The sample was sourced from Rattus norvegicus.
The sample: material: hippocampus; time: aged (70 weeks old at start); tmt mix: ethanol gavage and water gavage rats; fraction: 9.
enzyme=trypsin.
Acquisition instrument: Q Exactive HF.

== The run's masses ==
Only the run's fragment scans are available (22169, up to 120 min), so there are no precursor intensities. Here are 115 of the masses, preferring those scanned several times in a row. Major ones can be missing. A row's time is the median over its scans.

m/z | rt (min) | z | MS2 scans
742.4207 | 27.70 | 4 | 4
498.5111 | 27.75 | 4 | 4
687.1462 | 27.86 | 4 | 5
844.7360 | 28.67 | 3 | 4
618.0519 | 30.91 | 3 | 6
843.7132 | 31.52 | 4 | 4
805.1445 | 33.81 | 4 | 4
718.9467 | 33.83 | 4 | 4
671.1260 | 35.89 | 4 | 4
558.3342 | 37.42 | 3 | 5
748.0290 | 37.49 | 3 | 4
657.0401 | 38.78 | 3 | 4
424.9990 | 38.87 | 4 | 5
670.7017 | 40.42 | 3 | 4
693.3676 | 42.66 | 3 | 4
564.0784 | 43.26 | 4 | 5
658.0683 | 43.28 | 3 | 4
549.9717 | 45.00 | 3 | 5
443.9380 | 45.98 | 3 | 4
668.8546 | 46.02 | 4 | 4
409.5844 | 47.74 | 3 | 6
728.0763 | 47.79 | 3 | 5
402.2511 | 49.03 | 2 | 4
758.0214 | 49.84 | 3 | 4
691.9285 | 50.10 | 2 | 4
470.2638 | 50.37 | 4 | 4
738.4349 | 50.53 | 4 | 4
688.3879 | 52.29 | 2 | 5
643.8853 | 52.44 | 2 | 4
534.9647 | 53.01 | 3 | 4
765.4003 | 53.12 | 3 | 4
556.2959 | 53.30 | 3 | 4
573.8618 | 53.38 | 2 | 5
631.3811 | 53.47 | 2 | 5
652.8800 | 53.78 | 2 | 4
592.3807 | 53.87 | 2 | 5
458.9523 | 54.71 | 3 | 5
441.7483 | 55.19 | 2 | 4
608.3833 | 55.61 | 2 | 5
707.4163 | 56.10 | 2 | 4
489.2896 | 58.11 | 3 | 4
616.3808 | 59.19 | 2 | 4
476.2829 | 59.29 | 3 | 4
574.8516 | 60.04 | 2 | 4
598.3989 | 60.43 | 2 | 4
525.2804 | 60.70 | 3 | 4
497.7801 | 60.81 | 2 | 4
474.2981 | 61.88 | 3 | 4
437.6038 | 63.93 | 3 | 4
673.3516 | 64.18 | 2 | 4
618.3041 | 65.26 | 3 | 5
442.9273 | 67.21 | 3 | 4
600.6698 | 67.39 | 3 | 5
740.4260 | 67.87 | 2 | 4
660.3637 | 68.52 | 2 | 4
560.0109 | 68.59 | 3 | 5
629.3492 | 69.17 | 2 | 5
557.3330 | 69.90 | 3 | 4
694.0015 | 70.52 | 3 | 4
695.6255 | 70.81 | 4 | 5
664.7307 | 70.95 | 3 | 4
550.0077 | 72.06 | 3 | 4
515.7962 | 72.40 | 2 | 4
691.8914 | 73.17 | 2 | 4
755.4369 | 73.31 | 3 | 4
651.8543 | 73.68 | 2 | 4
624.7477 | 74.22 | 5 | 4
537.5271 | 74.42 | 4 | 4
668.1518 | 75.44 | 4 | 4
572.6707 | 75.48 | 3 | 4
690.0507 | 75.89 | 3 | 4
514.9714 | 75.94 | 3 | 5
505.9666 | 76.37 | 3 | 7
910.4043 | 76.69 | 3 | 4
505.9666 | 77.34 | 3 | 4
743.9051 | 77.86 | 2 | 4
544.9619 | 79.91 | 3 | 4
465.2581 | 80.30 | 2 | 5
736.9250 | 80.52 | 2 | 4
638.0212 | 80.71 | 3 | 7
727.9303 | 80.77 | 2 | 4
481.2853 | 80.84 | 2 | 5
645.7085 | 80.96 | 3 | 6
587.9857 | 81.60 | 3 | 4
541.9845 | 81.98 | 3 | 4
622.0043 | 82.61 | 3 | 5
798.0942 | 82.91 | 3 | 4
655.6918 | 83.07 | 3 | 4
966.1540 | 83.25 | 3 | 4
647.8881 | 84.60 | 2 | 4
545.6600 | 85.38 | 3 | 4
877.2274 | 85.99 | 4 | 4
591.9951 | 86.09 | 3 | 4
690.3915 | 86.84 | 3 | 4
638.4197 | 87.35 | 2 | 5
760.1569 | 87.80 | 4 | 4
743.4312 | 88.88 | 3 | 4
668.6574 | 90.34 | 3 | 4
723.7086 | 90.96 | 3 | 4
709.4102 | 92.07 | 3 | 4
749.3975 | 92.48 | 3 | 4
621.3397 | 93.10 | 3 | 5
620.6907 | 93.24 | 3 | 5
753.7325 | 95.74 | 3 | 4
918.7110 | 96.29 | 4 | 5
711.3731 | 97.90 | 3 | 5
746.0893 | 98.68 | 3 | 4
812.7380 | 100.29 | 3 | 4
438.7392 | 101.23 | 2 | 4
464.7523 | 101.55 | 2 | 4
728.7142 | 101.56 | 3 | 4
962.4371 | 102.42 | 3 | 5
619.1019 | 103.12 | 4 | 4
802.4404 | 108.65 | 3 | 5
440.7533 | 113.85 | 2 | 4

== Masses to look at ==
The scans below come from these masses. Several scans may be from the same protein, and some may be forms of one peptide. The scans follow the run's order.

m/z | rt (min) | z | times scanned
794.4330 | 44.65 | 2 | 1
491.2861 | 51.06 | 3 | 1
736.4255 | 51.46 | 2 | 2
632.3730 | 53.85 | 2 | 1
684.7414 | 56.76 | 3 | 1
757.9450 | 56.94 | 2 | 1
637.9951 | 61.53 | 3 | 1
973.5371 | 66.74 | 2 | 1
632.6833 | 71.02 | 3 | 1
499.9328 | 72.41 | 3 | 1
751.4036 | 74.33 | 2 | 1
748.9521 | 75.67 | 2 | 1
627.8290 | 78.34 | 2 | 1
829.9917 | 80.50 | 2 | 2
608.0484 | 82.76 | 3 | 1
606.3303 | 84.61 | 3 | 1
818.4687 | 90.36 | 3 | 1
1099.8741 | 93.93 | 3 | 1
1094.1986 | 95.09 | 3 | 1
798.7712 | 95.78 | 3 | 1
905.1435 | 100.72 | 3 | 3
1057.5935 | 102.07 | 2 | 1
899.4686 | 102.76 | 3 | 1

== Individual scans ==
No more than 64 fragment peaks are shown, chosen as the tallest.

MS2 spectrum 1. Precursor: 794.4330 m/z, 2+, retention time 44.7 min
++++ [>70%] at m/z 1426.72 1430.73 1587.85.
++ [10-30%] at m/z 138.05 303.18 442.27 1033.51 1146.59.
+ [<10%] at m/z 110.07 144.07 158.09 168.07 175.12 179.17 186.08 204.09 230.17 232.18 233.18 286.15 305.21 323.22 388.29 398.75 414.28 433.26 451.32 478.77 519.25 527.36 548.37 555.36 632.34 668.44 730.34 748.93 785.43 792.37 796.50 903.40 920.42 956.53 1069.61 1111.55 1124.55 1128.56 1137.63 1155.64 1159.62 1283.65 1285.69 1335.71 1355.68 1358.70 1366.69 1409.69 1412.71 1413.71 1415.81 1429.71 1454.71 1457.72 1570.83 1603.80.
Peaks accounted for: y1 = 175.12, y2 = 303.18, y4 = 519.25, y5 = 632.34, y6 = 792.37, y7 = 920.42, y8 = 1033.51, y9 = 1146.59, b1 = 442.27, b2 = 555.36, b3 = 668.44, b4 = 796.50, b5 = 956.53, b5²⁺ = 478.77, b6 = 1069.61, b8 = 1285.69, y1-NH3 = 158.09, y2-NH3 = 286.15, y7-NH3 = 903.40, a1 = 414.28, a2 = 527.36, precursor-H2O²⁺ = 785.43, precursor = 1587.85, imm(H) = 110.07, intact tag = 305.21
Leading candidate: [TMTpro]-HLLQC[Carbamidomethyl]LSEQR 99%

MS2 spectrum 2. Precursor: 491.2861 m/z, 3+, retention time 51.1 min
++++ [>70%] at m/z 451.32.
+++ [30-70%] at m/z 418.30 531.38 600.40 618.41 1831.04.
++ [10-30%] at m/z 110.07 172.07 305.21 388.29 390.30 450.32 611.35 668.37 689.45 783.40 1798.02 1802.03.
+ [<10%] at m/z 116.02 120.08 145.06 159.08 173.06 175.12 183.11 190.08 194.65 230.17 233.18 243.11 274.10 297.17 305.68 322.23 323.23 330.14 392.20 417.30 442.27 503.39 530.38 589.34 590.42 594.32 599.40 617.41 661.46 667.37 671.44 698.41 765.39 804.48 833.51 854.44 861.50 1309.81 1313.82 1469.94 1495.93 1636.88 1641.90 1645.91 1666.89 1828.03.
Peaks accounted for: y1 = 451.32, y2 = 611.35, y4 = 854.44, b1 = 418.30, b2 = 531.38, b3 = 618.41, b5 = 861.50, y2-NH3 = 594.32, b3-H2O = 600.40, a1 = 390.30, a2 = 503.39, a3 = 590.42, a5 = 833.51, intact tag = 305.21
Leading candidate: [TMTpro]-ILSDQC[Carbamidomethyl]K[TMTpro] 55%; else [TMTpro]-ILSDC[Carbamidomethyl]QK[TMTpro] 15%

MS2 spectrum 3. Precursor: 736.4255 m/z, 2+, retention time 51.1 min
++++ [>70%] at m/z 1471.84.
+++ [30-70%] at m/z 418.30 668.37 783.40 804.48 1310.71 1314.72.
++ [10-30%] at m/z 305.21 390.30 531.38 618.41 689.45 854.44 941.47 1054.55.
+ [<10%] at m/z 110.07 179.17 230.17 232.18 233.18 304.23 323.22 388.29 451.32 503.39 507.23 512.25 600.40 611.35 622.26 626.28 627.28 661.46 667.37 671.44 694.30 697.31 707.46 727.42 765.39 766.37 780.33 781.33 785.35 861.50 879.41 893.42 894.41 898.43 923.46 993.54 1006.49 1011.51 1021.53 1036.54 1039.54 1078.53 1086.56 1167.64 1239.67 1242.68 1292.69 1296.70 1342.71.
Peaks accounted for: y1 = 451.32, y4 = 854.44, y5 = 941.47, y6 = 1054.55, b1 = 418.30, b2 = 531.38, b3 = 618.41, b6 = 1021.53, y5-H2O = 923.46, y6-H2O = 1036.54, b3-H2O = 600.40, a1 = 390.30, a2 = 503.39, a6 = 993.54, precursor-H2O²⁺ = 727.42, precursor = 1471.84, intact tag = 305.21
Leading candidate: [TMTpro]-ILSDC[Carbamidomethyl]QK[TMTpro] 50%; else [TMTpro]-ILSDQC[Carbamidomethyl]K[TMTpro] 25%

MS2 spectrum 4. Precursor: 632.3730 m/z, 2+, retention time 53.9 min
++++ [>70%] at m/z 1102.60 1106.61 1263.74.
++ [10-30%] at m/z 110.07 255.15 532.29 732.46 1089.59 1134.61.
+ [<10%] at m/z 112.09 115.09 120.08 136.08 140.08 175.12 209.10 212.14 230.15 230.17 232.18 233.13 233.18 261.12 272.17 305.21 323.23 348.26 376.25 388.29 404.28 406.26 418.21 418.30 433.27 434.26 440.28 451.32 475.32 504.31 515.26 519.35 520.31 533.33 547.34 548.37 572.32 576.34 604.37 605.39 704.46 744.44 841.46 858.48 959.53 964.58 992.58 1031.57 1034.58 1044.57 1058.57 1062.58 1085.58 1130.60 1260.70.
Peaks accounted for: y1 = 175.12, y2 = 272.17, y4 = 532.29, y6 = 744.44, y7 = 858.48, b1 = 406.26, b2 = 520.31, b4 = 732.46, b6 = 992.58, y2-NH3 = 255.15, y3-NH3 = 418.21, y4-NH3 = 515.26, y7-NH3 = 841.46, a3 = 605.39, a4 = 704.46, a6 = 964.58, precursor = 1263.74, imm(R-NH3) = 112.09, imm(Y) = 136.08, intact tag = 305.21
Leading candidate: [TMTpro]-TNLVPYPR 98%

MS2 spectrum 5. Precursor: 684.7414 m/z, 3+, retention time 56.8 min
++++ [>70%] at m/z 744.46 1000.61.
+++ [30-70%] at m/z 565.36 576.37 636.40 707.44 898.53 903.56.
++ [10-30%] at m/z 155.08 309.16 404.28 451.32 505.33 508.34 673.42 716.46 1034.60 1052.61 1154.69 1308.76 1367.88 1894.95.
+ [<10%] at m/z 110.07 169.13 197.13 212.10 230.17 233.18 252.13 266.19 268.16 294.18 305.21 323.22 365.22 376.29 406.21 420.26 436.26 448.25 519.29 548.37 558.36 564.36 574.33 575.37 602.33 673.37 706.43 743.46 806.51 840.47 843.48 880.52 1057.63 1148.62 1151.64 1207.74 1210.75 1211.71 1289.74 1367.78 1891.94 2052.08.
Peaks accounted for: y1 = 451.32, y2 = 508.34, y3 = 565.36, y4 = 636.40, y5 = 707.44, y6 = 806.51, y7 = 903.56, y8 = 1000.61, y9 = 1057.63, y10 = 1154.69, y11 = 1211.71, y12 = 1308.76, b1 = 404.28, b2 = 505.33, b3 = 576.37, b4 = 673.42, b5 = 744.46, b7 = 898.53, b9 = 1052.61, b3-H2O = 558.36, b7-H2O = 880.52, b9-H2O = 1034.60, a1 = 376.29, a3 = 548.37, a5 = 716.46, internal PG = 155.08, internal PV-CO = 169.13, internal PV = 197.13, internal GPG = 212.10, internal PGP = 252.13, internal PVA = 268.16, internal PPV = 294.18, internal PGPG = 309.16, internal PPVA = 365.22, internal PGPGP = 406.21, internal PPVAA = 436.26, internal PGPPV = 448.25, internal PGPPVA = 519.29, intact tag = 305.21
Leading candidate: [TMTpro]-VTAPAPGPGPPVAAGGK[TMTpro] 99%

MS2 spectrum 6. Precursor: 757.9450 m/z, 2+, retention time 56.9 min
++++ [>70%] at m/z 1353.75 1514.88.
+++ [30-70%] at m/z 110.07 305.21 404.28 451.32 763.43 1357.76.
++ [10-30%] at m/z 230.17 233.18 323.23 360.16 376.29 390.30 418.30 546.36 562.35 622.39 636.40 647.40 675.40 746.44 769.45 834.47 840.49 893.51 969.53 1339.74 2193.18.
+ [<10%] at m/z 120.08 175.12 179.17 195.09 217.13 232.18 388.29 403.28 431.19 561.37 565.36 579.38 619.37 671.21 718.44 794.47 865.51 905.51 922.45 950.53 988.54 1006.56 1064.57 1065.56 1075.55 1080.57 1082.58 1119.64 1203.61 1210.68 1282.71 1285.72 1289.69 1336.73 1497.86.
Peaks accounted for: y1 = 451.32, y2 = 565.36, y3 = 622.39, y4 = 769.45, y5 = 840.49, y6 = 969.53, b1 = 418.30, b2 = 546.36, b3 = 675.40, b4 = 746.44, b5 = 893.51, b6 = 950.53, b7 = 1064.57, y7-NH3 = 1080.57, a1 = 390.30, a3 = 647.40, a4 = 718.44, a5 = 865.51, precursor = 1514.88, imm(F) = 120.08, intact tag = 305.21
Leading candidate: [TMTpro]-IQEAFGNK[TMTpro] 99%

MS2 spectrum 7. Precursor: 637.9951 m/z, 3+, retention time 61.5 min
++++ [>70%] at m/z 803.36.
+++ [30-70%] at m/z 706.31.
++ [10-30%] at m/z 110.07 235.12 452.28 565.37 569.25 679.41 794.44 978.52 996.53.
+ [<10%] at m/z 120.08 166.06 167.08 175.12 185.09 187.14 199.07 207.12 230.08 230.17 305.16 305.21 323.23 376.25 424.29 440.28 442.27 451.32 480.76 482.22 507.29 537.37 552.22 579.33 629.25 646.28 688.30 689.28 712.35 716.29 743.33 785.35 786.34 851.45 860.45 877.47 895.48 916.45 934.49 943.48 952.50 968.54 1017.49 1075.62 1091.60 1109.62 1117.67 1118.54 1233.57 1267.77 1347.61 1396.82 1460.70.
Peaks accounted for: y1 = 175.12, y3 = 482.22, y4 = 569.25, y5 = 706.31, y6 = 803.36, y7 = 916.45, y8 = 1017.49, y9 = 1118.54, y10 = 1233.57, y11 = 1347.61, y12 = 1460.70, b1 = 452.28, b2 = 565.37, b3 = 679.41, b4 = 794.44, b5 = 895.48, b6 = 996.53, b7 = 1109.62, y2-NH3 = 305.16, y4-NH3 = 552.22, y5-H2O = 688.30, y5-NH3 = 689.28, y6-H2O = 785.35, y6-NH3 = 786.34, b5-H2O = 877.47, b6-H2O = 978.52, b7-H2O = 1091.60, a1 = 424.29, a2 = 537.37, a6 = 968.54, internal PH-CO = 207.12, internal ND = 230.08, internal PH = 235.12, internal PHSC[Carbamidomethyl]F = 629.25, imm(H) = 110.07, imm(F) = 120.08, intact tag = 305.21
Leading candidate: [TMTpro]-FLNDTTLPHSC[Carbamidomethyl]FR 99%

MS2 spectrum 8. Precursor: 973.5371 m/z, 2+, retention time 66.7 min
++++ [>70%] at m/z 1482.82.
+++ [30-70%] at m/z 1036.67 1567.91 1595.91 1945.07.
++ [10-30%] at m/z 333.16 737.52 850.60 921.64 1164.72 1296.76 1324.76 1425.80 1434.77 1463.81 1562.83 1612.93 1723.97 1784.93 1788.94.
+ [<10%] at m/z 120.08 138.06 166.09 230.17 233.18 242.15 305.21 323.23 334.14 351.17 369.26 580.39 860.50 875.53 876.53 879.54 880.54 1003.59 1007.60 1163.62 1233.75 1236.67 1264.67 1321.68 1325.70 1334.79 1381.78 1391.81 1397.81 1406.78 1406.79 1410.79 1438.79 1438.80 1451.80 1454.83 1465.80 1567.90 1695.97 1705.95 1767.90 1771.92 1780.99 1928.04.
Peaks accounted for: y1 = 166.09, y3 = 351.17, b1 = 737.52, b2 = 850.60, b3 = 921.64, b4 = 1036.67, b5 = 1164.72, b6 = 1324.76, b7 = 1425.80, b8 = 1482.82, b9 = 1595.91, b10 = 1723.97, b11 = 1780.99, y3-H2O = 333.16, y3-NH3 = 334.14, b8-NH3 = 1465.80, b10-H2O = 1705.95, a6 = 1296.76, a7 = 1397.81, a8 = 1454.83, a9 = 1567.91, a10 = 1695.97, internal LQ = 242.15, imm(F) = 120.08, intact tag = 305.21
Leading candidate: [TMTpro]-K[TMTpro]LADQC[Carbamidomethyl]TGLQGF 99%

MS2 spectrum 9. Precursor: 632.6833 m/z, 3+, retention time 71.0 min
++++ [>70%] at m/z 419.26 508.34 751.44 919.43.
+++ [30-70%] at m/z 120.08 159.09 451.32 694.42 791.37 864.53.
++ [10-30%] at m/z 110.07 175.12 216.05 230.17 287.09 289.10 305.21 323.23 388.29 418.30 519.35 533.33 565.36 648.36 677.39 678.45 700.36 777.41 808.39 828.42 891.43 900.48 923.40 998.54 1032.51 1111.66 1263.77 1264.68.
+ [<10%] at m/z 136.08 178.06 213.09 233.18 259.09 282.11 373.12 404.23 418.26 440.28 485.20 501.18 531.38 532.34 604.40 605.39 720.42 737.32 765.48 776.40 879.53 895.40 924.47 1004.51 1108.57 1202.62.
Peaks accounted for: y1 = 451.32, y2 = 508.34, y3 = 694.42, y4 = 751.44, y5 = 864.53, b1 = 419.26, b4 = 791.37, b5 = 919.43, b6 = 1032.51, b8 = 1202.62, y3-NH3 = 677.39, a5 = 891.43, a6 = 1004.51, internal PD = 213.09, internal C[Carbamidomethyl]Q = 289.10, internal PDC[Carbamidomethyl] = 373.12, internal PDC[Carbamidomethyl]Q = 501.18, imm(W) = 159.09, intact tag = 305.21
Leading candidate: [TMTpro]-NPDC[Carbamidomethyl]QILGWGK[TMTpro] 99%

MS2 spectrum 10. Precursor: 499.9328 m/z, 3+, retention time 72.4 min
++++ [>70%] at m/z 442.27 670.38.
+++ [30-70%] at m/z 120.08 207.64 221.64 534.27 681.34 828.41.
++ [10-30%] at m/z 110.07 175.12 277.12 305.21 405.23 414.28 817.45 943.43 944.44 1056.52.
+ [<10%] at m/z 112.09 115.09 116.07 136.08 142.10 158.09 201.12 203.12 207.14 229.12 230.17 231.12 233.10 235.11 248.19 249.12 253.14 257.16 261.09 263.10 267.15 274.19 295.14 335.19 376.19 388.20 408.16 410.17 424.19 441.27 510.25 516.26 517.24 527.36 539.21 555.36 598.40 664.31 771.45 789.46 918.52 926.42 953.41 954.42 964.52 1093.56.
Peaks accounted for: y1 = 175.12, y2 = 274.19, y3 = 405.23, y4 = 534.27, y5 = 681.34, y6 = 828.41, y7 = 943.43, y8 = 1056.52, b1 = 442.27, b1²⁺ = 221.64, b2 = 555.36, b3 = 670.38, b4 = 817.45, b5 = 964.52, b6 = 1093.56, y1-NH3 = 158.09, y2-NH3 = 257.16, y3-NH3 = 388.20, y4-H2O = 516.26, y4-NH3 = 517.24, y5-NH3 = 664.31, a1 = 414.28, a2 = 527.36, a4 = 789.46, internal LD-CO = 201.12, internal MV-CO = 203.12, internal LD = 229.12, internal MV = 231.12, internal EM-CO = 233.10, internal DF-CO = 235.11, internal FE-CO = 249.12, internal EM = 261.09, internal DF = 263.10, internal FF-CO = 267.15, internal FE = 277.12, internal FF = 295.14, internal LDF = 376.19, internal FEM = 408.16, internal DFF = 410.17, internal FFE = 424.19, internal DFFE = 539.21, imm(H) = 110.07, imm(R-NH3) = 112.09, imm(F) = 120.08, intact tag = 305.21
Leading candidate: [TMTpro]-HLDFFEMVR 99%

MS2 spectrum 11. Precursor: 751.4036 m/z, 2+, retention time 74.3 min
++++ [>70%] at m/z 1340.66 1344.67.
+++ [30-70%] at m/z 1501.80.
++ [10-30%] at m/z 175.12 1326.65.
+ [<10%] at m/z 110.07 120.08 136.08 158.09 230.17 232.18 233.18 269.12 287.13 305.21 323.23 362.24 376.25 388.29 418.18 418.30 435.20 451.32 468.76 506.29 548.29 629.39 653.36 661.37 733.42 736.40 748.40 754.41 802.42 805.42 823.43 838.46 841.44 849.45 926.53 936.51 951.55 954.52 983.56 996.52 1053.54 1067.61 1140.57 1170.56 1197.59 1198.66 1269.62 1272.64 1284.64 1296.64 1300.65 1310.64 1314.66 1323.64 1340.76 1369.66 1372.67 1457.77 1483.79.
Peaks accounted for: y1 = 175.12, y3 = 435.20, y4 = 548.29, y5 = 661.37, y6 = 748.40, y7 = 849.45, y8 = 996.52, y9 = 1053.54, y10 = 1140.57, b1 = 362.24, b3 = 506.29, b4 = 653.36, b5 = 754.41, b6 = 841.44, b7 = 954.52, b8 = 1067.61, b9 = 1198.66, y1-NH3 = 158.09, y2-NH3 = 287.13, y3-NH3 = 418.18, b5-H2O = 736.40, b6-H2O = 823.43, b7-H2O = 936.51, a7 = 926.53, precursor = 1501.80, imm(F) = 120.08, intact tag = 305.21
Leading candidate: [TMTpro]-GSGFTSLLMER 99%

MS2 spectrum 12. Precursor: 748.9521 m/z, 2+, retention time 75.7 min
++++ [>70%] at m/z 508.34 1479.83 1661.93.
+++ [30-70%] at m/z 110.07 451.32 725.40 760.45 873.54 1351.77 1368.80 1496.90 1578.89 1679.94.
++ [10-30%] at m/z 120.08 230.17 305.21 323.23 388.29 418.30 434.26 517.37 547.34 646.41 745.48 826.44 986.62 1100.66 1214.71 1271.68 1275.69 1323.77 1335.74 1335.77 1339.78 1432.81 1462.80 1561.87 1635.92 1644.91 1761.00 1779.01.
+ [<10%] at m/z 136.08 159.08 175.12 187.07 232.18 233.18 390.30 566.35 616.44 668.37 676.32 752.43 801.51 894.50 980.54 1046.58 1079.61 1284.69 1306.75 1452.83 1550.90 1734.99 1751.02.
Peaks accounted for: y1 = 451.32, y2 = 566.35, y3 = 752.43, y5 = 980.54, y6 = 1079.61, b1 = 418.30, b2 = 517.37, b3 = 616.44, b4 = 745.48, b6 = 1046.58, a1 = 390.30, precursor = 1496.90, intact tag = 305.21
Leading candidate: [TMTpro]-LVVEWDK[TMTpro] 90%
Likely interfering peptide: [TMTpro]-ELVNLINNHQVTVISGETGC[Carbamidomethyl]GK[TMTpro] [z=4] - y2 = 508.34, b2 = 547.34, b3 = 646.41, y3 = 668.37, y4 = 725.40, b4 = 760.45, y5 = 826.44, b5 = 873.54, b6 = 986.62, b7 = 1100.66, b8 = 1214.71, b9 = 1351.77, b10 = 1479.83, b11 = 1578.89, b12 = 1679.94, b13 = 1779.01

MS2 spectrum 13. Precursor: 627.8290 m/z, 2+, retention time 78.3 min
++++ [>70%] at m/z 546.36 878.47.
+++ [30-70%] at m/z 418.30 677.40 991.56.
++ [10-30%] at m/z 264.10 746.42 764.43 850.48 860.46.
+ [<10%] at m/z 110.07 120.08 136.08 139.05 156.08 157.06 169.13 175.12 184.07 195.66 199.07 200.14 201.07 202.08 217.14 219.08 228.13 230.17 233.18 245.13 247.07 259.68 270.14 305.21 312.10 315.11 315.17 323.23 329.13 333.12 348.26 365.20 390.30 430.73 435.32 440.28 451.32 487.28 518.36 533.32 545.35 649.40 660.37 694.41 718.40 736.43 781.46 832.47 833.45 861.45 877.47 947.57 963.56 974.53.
Peaks accounted for: y2 = 264.10, b1 = 418.30, b2 = 546.36, b3 = 677.40, b4 = 764.43, b5 = 878.47, b6 = 991.56, y2-NH3 = 247.07, b3-NH3 = 660.37, b4-H2O = 746.42, b5-H2O = 860.46, b5-NH3 = 861.45, b6-NH3 = 974.53, a1 = 390.30, a2 = 518.36, a3 = 649.40, a4 = 736.43, a5 = 850.48, a6 = 963.56, internal SN-H2O = 184.07, internal NL-CO = 200.14, internal MS-H2O = 201.07, internal SN = 202.08, internal LM-CO = 217.14, internal MS = 219.08, internal NL = 228.13, internal LM = 245.13, internal MSN-H2O = 315.11, internal SNL = 315.17, internal MSN = 333.12, intact tag = 305.21
Leading candidate: [TMTpro]-IQMSNLMN 99%

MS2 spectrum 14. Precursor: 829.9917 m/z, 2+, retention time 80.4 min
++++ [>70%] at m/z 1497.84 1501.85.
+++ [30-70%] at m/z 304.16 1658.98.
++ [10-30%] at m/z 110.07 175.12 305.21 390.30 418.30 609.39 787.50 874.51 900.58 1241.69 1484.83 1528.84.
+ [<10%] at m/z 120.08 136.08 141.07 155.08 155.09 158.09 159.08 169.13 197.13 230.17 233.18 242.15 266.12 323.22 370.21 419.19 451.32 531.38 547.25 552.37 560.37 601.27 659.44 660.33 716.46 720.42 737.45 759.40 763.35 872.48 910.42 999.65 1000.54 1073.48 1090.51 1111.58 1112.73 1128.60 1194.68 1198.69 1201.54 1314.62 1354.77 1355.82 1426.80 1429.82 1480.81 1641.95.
Peaks accounted for: y1 = 175.12, y2 = 304.16, y3 = 419.19, y4 = 547.25, y5 = 660.33, y6 = 759.40, y7 = 872.48, y8 = 1000.54, y9 = 1128.60, y10 = 1241.69, b1 = 418.30, b2 = 531.38, b3 = 659.44, b4 = 787.50, b5 = 900.58, b6 = 999.65, b7 = 1112.73, b9 = 1355.82, y1-NH3 = 158.09, y9-NH3 = 1111.58, a1 = 390.30, precursor = 1658.98, internal LQQ = 370.21, intact tag = 305.21
Leading candidate: [TMTpro]-ILQQIVLQDER 99%

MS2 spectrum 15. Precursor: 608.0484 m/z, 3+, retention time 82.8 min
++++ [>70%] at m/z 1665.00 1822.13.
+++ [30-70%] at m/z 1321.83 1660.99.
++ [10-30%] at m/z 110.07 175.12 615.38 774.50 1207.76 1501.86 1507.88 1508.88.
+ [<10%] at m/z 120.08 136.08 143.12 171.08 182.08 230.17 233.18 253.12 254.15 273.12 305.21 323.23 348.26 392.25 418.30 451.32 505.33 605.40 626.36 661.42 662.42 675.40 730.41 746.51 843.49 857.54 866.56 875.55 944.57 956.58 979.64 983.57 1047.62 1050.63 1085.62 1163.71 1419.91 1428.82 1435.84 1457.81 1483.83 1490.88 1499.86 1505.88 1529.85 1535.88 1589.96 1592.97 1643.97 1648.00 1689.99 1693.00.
Peaks accounted for: y1 = 175.12, y5 = 615.38, y6 = 730.41, y7 = 843.49, y8 = 956.58, y9 = 1085.62, b2 = 866.56, b3 = 979.64, b5 = 1207.76, b7 = 1419.91, b9 = 1648.00, y2-NH3 = 273.12, precursor = 1822.13, intact tag = 305.21
Leading candidate: [TMTpro]-K[TMTpro]EIIDLVLDR 99%

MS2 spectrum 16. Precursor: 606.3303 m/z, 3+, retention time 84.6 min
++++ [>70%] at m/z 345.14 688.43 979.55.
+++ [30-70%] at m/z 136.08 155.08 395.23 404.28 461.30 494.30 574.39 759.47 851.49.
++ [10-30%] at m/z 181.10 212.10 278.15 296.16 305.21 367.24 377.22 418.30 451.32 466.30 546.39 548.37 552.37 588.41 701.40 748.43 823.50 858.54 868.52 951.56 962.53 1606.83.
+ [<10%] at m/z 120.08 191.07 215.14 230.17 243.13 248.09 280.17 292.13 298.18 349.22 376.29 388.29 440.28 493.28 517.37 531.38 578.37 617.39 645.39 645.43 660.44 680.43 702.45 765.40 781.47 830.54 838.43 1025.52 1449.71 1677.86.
Peaks accounted for: y2 = 191.07, y3 = 248.09, y4 = 345.14, y9 = 838.43, b1 = 404.28, b2 = 461.30, b3 = 574.39, b4 = 688.43, b5 = 851.49, b6 = 979.55, b6-NH3 = 962.53, a1 = 376.29, a3 = 546.39, a4 = 660.44, a5 = 823.50, a6 = 951.56, internal PG = 155.08, internal PGG = 212.10, internal PPT-H2O = 278.15, internal PTV-H2O = 280.17, internal YQ = 292.13, internal PPT = 296.16, internal PTV = 298.18, internal PPTV = 395.23, internal PPTVV = 494.30, imm(Y) = 136.08, intact tag = 305.21
Leading candidate: [TMTpro]-VGINYQPPTVVPGGD 99%

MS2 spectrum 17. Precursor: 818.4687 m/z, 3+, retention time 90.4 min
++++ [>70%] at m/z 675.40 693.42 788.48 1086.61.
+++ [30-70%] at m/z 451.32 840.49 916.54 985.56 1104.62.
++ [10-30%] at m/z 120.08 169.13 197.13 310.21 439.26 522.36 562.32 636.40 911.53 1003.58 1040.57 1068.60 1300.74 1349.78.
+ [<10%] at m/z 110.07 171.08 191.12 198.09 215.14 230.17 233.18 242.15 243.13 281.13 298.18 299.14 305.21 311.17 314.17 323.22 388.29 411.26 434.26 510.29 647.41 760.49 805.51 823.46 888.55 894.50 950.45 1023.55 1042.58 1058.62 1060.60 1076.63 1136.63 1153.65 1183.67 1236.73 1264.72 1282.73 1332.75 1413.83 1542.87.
Peaks accounted for: y1 = 451.32, y2 = 522.36, y3 = 636.40, y4 = 693.42, y5 = 840.49, y6 = 911.53, y7 = 1040.57, y8 = 1153.65, y10 = 1349.78, b1 = 434.26, b2 = 562.32, b3 = 675.40, b4 = 788.48, b5 = 916.54, b6 = 1003.58, b7 = 1104.62, b9 = 1300.74, b10 = 1413.83, b11 = 1542.87, y5-NH3 = 823.46, y6-NH3 = 894.50, y7-NH3 = 1023.55, y8-NH3 = 1136.63, y10-NH3 = 1332.75, b6-H2O = 985.56, b7-H2O = 1086.61, b8-H2O = 1183.67, b9-H2O = 1282.73, a3 = 647.41, a4 = 760.49, a5 = 888.55, a7 = 1076.63, internal PV-CO = 169.13, internal PV = 197.13, internal LE-CO = 215.14, internal QL = 242.15, internal LE = 243.13, internal TPV = 298.18, internal PVL = 310.21, internal LEA = 314.17, internal TPVL = 411.26, internal PVLE = 439.26, internal PVLEA = 510.29, imm(F) = 120.08, intact tag = 305.21
Leading candidate: [TMTpro]-EQLLQSTPVLEAFGNAK[TMTpro] 99%

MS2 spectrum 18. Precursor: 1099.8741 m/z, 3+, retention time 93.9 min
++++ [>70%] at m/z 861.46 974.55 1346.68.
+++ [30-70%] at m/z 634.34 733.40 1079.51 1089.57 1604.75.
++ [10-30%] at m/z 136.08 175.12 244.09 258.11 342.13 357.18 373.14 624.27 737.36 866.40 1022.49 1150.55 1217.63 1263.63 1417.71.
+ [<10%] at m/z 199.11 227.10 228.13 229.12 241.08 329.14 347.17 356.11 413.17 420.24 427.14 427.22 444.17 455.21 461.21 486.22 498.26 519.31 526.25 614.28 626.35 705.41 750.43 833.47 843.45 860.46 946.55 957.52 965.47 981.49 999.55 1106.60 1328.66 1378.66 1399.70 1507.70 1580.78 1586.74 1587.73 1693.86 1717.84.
Peaks accounted for: y1 = 175.12, y3 = 347.17, y4 = 461.21, y5 = 624.27, y6 = 737.36, y7 = 866.40, y8 = 965.47, y9 = 1022.49, y10 = 1079.51, y11 = 1150.55, y12 = 1263.63, y13 = 1378.66, y14 = 1507.70, y15 = 1604.75, y16 = 1717.84, b1 = 420.24, b2 = 519.31, b3 = 634.34, b4 = 733.40, b5 = 861.46, b6 = 974.55, b7 = 1089.57, b8 = 1217.63, b9 = 1346.68, b10 = 1417.71, b11 = 1580.78, b12 = 1693.86, y15-H2O = 1586.74, y15-NH3 = 1587.73, b5-H2O = 843.45, b6-NH3 = 957.52, b9-H2O = 1328.66, b10-H2O = 1399.70, a4 = 705.41, a5 = 833.47, a6 = 946.55, internal PE-CO = 199.11, internal PE = 227.10, internal VQ = 228.13, internal ID = 229.12, internal DQ = 244.09, internal QE = 258.11, internal QEA = 329.14, internal PED = 342.13, internal QID = 357.18, internal DQE = 373.14, internal DQEA = 444.17, internal LPED = 455.21, internal IDQE = 486.22, internal PEDIA = 526.25, imm(Y) = 136.08
Leading candidate: [TMTpro]-DVDVQIDQEAYLPEDIAGGVEIYNGDR 99%

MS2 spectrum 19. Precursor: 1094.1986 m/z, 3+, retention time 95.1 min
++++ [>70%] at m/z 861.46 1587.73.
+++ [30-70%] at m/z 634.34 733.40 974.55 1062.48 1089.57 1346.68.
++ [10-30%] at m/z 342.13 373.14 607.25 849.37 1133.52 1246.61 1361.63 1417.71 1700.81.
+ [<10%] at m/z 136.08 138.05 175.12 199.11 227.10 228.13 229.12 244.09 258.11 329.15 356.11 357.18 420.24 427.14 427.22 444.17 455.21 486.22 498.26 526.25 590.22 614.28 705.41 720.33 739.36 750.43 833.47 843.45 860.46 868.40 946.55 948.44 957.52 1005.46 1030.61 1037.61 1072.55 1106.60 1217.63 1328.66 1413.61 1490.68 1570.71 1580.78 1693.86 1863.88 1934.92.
Against scan 18, the neutral mass is about 17.03 Da lighter. Shared peaks include that scan's b6, b7, b8, b9, b10, b11, b12 and y1. Moved by the same mass: scan 18's y5 to 607.25, y6 to 720.33, y7 to 849.37, y8 to 948.44, y9 to 1005.46.
Peaks accounted for: y1 = 175.12, y5 = 607.25, y6 = 720.33, y7 = 849.37, y8 = 948.44, y9 = 1005.46, y10 = 1062.48, y11 = 1133.52, y12 = 1246.61, y13 = 1361.63, y14 = 1490.68, y15 = 1587.73, y16 = 1700.81, y17 = 1863.88, y18 = 1934.92, b1 = 420.24, b3 = 634.34, b4 = 733.40, b5 = 861.46, b6 = 974.55, b7 = 1089.57, b8 = 1217.63, b9 = 1346.68, b10 = 1417.71, b11 = 1580.78, b12 = 1693.86, y5-NH3 = 590.22, y15-NH3 = 1570.71, b5-H2O = 843.45, b6-NH3 = 957.52, b7-NH3 = 1072.55, b9-H2O = 1328.66, a4 = 705.41, a5 = 833.47, a6 = 946.55, internal PE-CO = 199.11, internal PE = 227.10, internal VQ = 228.13, internal ID = 229.12, internal DQ = 244.09, internal QE = 258.11, internal QEA = 329.15, internal PED = 342.13, internal QID = 357.18, internal DQE = 373.14, internal DQEA = 444.17, internal LPED = 455.21, internal IDQE = 486.22, internal PEDIA = 526.25, imm(Y) = 136.08
Leading candidate: [TMTpro]-DVDVQIDQEAYLPEDIAGGVEIYN[Ammonia-loss]GDR 70%

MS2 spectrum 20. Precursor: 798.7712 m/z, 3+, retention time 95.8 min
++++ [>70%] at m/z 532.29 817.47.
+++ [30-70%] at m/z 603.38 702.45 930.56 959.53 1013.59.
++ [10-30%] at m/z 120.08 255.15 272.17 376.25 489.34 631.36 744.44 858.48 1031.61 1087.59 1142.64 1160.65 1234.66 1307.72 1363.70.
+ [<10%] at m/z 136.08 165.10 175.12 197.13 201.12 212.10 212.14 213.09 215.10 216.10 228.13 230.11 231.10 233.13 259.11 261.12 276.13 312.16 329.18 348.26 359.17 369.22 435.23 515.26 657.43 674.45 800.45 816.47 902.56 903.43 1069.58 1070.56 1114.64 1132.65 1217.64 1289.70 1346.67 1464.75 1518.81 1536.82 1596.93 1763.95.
Relative to scan 4, the neutral mass is about 1130.56 Da heavier. Recurring here: scan 4's y1, y2, y4, y6 and y7. Moved by the same mass: scan 4's b1 to 1536.82 (b11 here).
Peaks accounted for: y1 = 175.12, y2 = 272.17, y3 = 435.23, y4 = 532.29, y5 = 631.36, y6 = 744.44, y7 = 858.48, y8 = 959.53, y9 = 1087.59, y10 = 1234.66, y11 = 1363.70, y12 = 1464.75, b1 = 376.25, b2 = 489.34, b3 = 603.38, b4 = 702.45, b5 = 817.47, b6 = 930.56, b7 = 1031.61, b8 = 1160.65, b9 = 1307.72, b11 = 1536.82, b13 = 1763.95, y2-NH3 = 255.15, y4-NH3 = 515.26, y9-H2O = 1069.58, y9-NH3 = 1070.56, y10-NH3 = 1217.64, y11-NH3 = 1346.67, b5-NH3 = 800.45, b7-H2O = 1013.59, b8-H2O = 1142.64, b9-H2O = 1289.70, b11-H2O = 1518.81, a1 = 348.26, a4 = 674.45, a6 = 902.56, a8 = 1132.65, internal VP = 197.13, internal QT-H2O = 212.10, internal TE-H2O = 213.09, internal VD = 215.10, internal TN = 216.10, internal LN = 228.13, internal QT = 230.11, internal TE = 231.10, internal PY-CO = 233.13, internal PY = 261.12, internal FQ = 276.13, internal TNL = 329.18, imm(F) = 120.08, imm(Y) = 136.08
Leading candidate: [TMTpro]-ALNVDLTEFQTNLVPYPR 99%

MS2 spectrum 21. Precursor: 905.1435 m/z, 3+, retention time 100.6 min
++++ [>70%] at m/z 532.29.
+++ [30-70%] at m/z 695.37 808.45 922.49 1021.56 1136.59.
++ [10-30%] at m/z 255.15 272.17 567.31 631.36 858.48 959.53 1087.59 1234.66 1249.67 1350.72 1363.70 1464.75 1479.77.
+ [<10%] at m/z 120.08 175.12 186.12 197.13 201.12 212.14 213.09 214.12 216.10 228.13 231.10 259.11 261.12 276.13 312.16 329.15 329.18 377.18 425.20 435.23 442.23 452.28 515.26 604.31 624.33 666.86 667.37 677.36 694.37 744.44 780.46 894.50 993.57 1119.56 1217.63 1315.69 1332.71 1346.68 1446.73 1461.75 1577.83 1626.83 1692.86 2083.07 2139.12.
Against scan 20, this peptide measures about 319.12 Da heavier. Shared peaks include that scan's y5, y6, y7, y8, y9, y10, y11 and y12. Moved by the same mass: that scan's b1 to 695.37 (b4 here), b2 to 808.45 (b5 here), b3 to 922.49 (b6 here), b4 to 1021.56 (b7 here), b5 to 1136.59 (b8 here).
Peaks accounted for: y1 = 175.12, y2 = 272.17, y3 = 435.23, y4 = 532.29, y5 = 631.36, y6 = 744.44, y7 = 858.48, y8 = 959.53, y9 = 1087.59, y10 = 1234.66, y11 = 1363.70, y12 = 1464.75, y13 = 1577.83, y14 = 1692.86, b1 = 452.28, b2 = 567.31, b3 = 624.33, b4 = 695.37, b5 = 808.45, b6 = 922.49, b7 = 1021.56, b8 = 1136.59, b9 = 1249.67, b10 = 1350.72, b11 = 1479.77, b12 = 1626.83, b16 = 2083.07, y2-NH3 = 255.15, y4-NH3 = 515.26, y10-NH3 = 1217.63, y11-NH3 = 1346.68, y12-H2O = 1446.73, b4-H2O = 677.36, b8-NH3 = 1119.56, b10-H2O = 1332.71, b11-H2O = 1461.75, a4 = 667.37, a5 = 780.46, a6 = 894.50, a7 = 993.57, internal NV-CO = 186.12, internal VP = 197.13, internal TE-H2O = 213.09, internal NV = 214.12, internal TN = 216.10, internal LN = 228.13, internal TE = 231.10, internal PY = 261.12, internal FQ = 276.13, internal NVD = 329.15, internal TNL = 329.18, internal FQT = 377.18, internal LNVD = 442.23, imm(F) = 120.08
Leading candidate: [TMTpro]-FDGALNVDLTEFQTNLVPYPR 99%

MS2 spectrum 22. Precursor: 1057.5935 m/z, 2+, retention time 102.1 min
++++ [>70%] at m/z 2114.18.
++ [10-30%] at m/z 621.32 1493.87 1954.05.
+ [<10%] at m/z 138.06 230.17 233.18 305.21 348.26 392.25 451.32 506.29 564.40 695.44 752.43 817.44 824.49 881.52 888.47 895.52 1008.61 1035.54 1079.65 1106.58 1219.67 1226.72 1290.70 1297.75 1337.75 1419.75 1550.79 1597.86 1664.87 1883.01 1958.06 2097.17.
Peaks accounted for: y1 = 451.32, y2 = 564.40, y3 = 695.44, y4 = 824.49, y5 = 895.52, y6 = 1008.61, y7 = 1079.65, y8 = 1226.72, y9 = 1297.75, y11 = 1493.87, b1 = 392.25, b2 = 506.29, b3 = 621.32, b5 = 817.44, b6 = 888.47, b7 = 1035.54, b8 = 1106.58, b9 = 1219.67, b10 = 1290.70, b11 = 1419.75, b12 = 1550.79, precursor = 2114.18, intact tag = 305.21
Leading candidate: [TMTpro]-SNDPVAFALAEMLK[TMTpro] 99%

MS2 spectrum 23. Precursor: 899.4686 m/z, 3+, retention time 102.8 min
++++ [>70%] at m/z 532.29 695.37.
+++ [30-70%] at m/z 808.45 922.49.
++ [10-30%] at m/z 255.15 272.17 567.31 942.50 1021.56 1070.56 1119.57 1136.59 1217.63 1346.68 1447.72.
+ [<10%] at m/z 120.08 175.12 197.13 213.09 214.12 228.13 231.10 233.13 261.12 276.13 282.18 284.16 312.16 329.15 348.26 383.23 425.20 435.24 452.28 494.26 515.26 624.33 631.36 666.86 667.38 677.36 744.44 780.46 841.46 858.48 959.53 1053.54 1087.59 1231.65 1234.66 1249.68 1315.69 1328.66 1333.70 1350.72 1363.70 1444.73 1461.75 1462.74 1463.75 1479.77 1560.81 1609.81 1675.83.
Compared with scan 21, the neutral mass is about 17.02 Da lighter. Shared peaks include scan 21's y1, y2, y3, y4, y5, y6, y7 and y8. Moved by the same mass: that scan's y9 to 1070.56, y10 to 1217.63, y11 to 1346.68, y12 to 1447.72, y13 to 1560.81.
Peaks accounted for: y1 = 175.12, y2 = 272.17, y3 = 435.24, y4 = 532.29, y5 = 631.36, y6 = 744.44, y7 = 858.48, y8 = 959.53, y9 = 1070.56, y10 = 1217.63, y11 = 1346.68, y12 = 1447.72, y13 = 1560.81, y14 = 1675.83, b1 = 452.28, b2 = 567.31, b3 = 624.33, b4 = 695.37, b5 = 808.45, b6 = 922.49, b7 = 1021.56, b8 = 1136.59, b9 = 1249.68, b10 = 1350.72, b11 = 1479.77, y2-NH3 = 255.15, y4-NH3 = 515.26, y7-NH3 = 841.46, y8-NH3 = 942.50, y9-NH3 = 1053.54, y11-H2O = 1328.66, b4-H2O = 677.36, b8-NH3 = 1119.57, b10-NH3 = 1333.70, b11-H2O = 1461.75, b11-NH3 = 1462.74, b12-NH3 = 1609.81, a4 = 667.38, a5 = 780.46, internal VP = 197.13, internal Q[Ammonia-loss]T = 213.09, internal NV = 214.12, internal LN = 228.13, internal TE = 231.10, internal PY-CO = 233.13, internal PY = 261.12, internal NVD = 329.15, imm(F) = 120.08
Leading candidate: [TMTpro]-FDGALNVDLTEFQ[Ammonia-loss]TNLVPYPR 60%; else [TMTpro]-FDGALNVDLTEFQTN[Ammonia-loss]LVPYPR 5%

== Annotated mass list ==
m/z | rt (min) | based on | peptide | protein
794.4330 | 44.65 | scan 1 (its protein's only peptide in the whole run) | [TMTpro]-HLLQC[Carbamidomethyl]LSEQR | Zbtb18 (rests on one peptide)
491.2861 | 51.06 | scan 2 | [TMTpro]-ILSDQC[Carbamidomethyl]K[TMTpro] (uncertain) | -
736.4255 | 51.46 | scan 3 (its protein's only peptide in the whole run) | [TMTpro]-ILSDC[Carbamidomethyl]QK[TMTpro] (uncertain) | Fzd6, if the peptide is right (rests on one peptide)
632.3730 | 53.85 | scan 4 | [TMTpro]-TNLVPYPR | Tuba1b (or a close relative)
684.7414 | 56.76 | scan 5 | [TMTpro]-VTAPAPGPGPPVAAGGK[TMTpro] | Usp31
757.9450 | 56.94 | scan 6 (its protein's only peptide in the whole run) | [TMTpro]-IQEAFGNK[TMTpro] | Plcxd2 (rests on one peptide)
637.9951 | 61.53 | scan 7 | [TMTpro]-FLNDTTLPHSC[Carbamidomethyl]FR | Myo1b
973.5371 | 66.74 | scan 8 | [TMTpro]-K[TMTpro]LADQC[Carbamidomethyl]TGLQGF | Tuba1b (or a close relative)
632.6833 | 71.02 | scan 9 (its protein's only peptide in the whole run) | [TMTpro]-NPDC[Carbamidomethyl]QILGWGK[TMTpro] | Klk6 (rests on one peptide)
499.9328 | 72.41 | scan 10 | [TMTpro]-HLDFFEMVR | Daam2
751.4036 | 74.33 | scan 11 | [TMTpro]-GSGFTSLLMER | Tuba1b (or a close relative)
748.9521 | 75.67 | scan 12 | [TMTpro]-LVVEWDK[TMTpro] | Usp31
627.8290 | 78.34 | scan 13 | [TMTpro]-IQMSNLMN | Atp6v1e1
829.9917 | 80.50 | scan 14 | [TMTpro]-ILQQIVLQDER | Daam2
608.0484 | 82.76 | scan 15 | [TMTpro]-K[TMTpro]EIIDLVLDR | Tuba1b (or a close relative)
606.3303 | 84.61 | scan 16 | [TMTpro]-VGINYQPPTVVPGGD | Tuba1b (or a close relative)
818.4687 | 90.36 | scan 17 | [TMTpro]-EQLLQSTPVLEAFGNAK[TMTpro] | Myo1b
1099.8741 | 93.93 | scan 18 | [TMTpro]-DVDVQIDQEAYLPEDIAGGVEIYNGDR | a variant or close relative of Atp6v1e1
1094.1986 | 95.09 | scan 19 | [TMTpro]-DVDVQIDQEAYLPEDIAGGVEIYN[Ammonia-loss]GDR (uncertain) | a variant or close relative of Atp6v1e1, if the peptide is right
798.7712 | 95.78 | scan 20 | [TMTpro]-ALNVDLTEFQTNLVPYPR | Tuba1b (or a close relative)
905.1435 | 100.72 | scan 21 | [TMTpro]-FDGALNVDLTEFQTNLVPYPR | Tuba1b (or a close relative)
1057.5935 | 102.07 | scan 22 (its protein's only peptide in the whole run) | [TMTpro]-SNDPVAFALAEMLK[TMTpro] | Tmod1 (rests on one peptide)
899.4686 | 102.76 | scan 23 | [TMTpro]-FDGALNVDLTEFQ[Ammonia-loss]TNLVPYPR (uncertain) | Tuba1b (or a close relative), if the peptide is right

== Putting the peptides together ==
- Scans 4, 8, 11, 15, 16, 20 and 21: 7 peptides of Tubulin alpha-1B chain (Tuba1b, Q6P9V9). These scans cover residues 112-121, 124-135, 146-156, 244-264 and 353-367 of its 451 residues. Each could also come from a close relative. Scan 23 may belong here too.
- Scans 5 and 12: 2 peptides of ubiquitinyl hydrolase 1 (Usp31, D3ZU27). These scans cover residues 4-20 and 552-558 of its 1349 residues.
- Scans 7 and 17: 2 peptides of Unconventional myosin-Ib (Myo1b, Q05096). These scans cover residues 140-156 and 499-511 of its 1136 residues.
- Scans 10 and 14: 2 peptides of Dishevelled associated activator of morphogenesis 2 (Daam2, A0A0G2K988). These scans cover residues 327-335 and 404-414 of its 1115 residues.
- Scans 13 and 18: 2 peptides of V-type proton ATPase subunit E 1 (Atp6v1e1, Q6PCU2) or of its close relatives. Scan 19 may belong here too.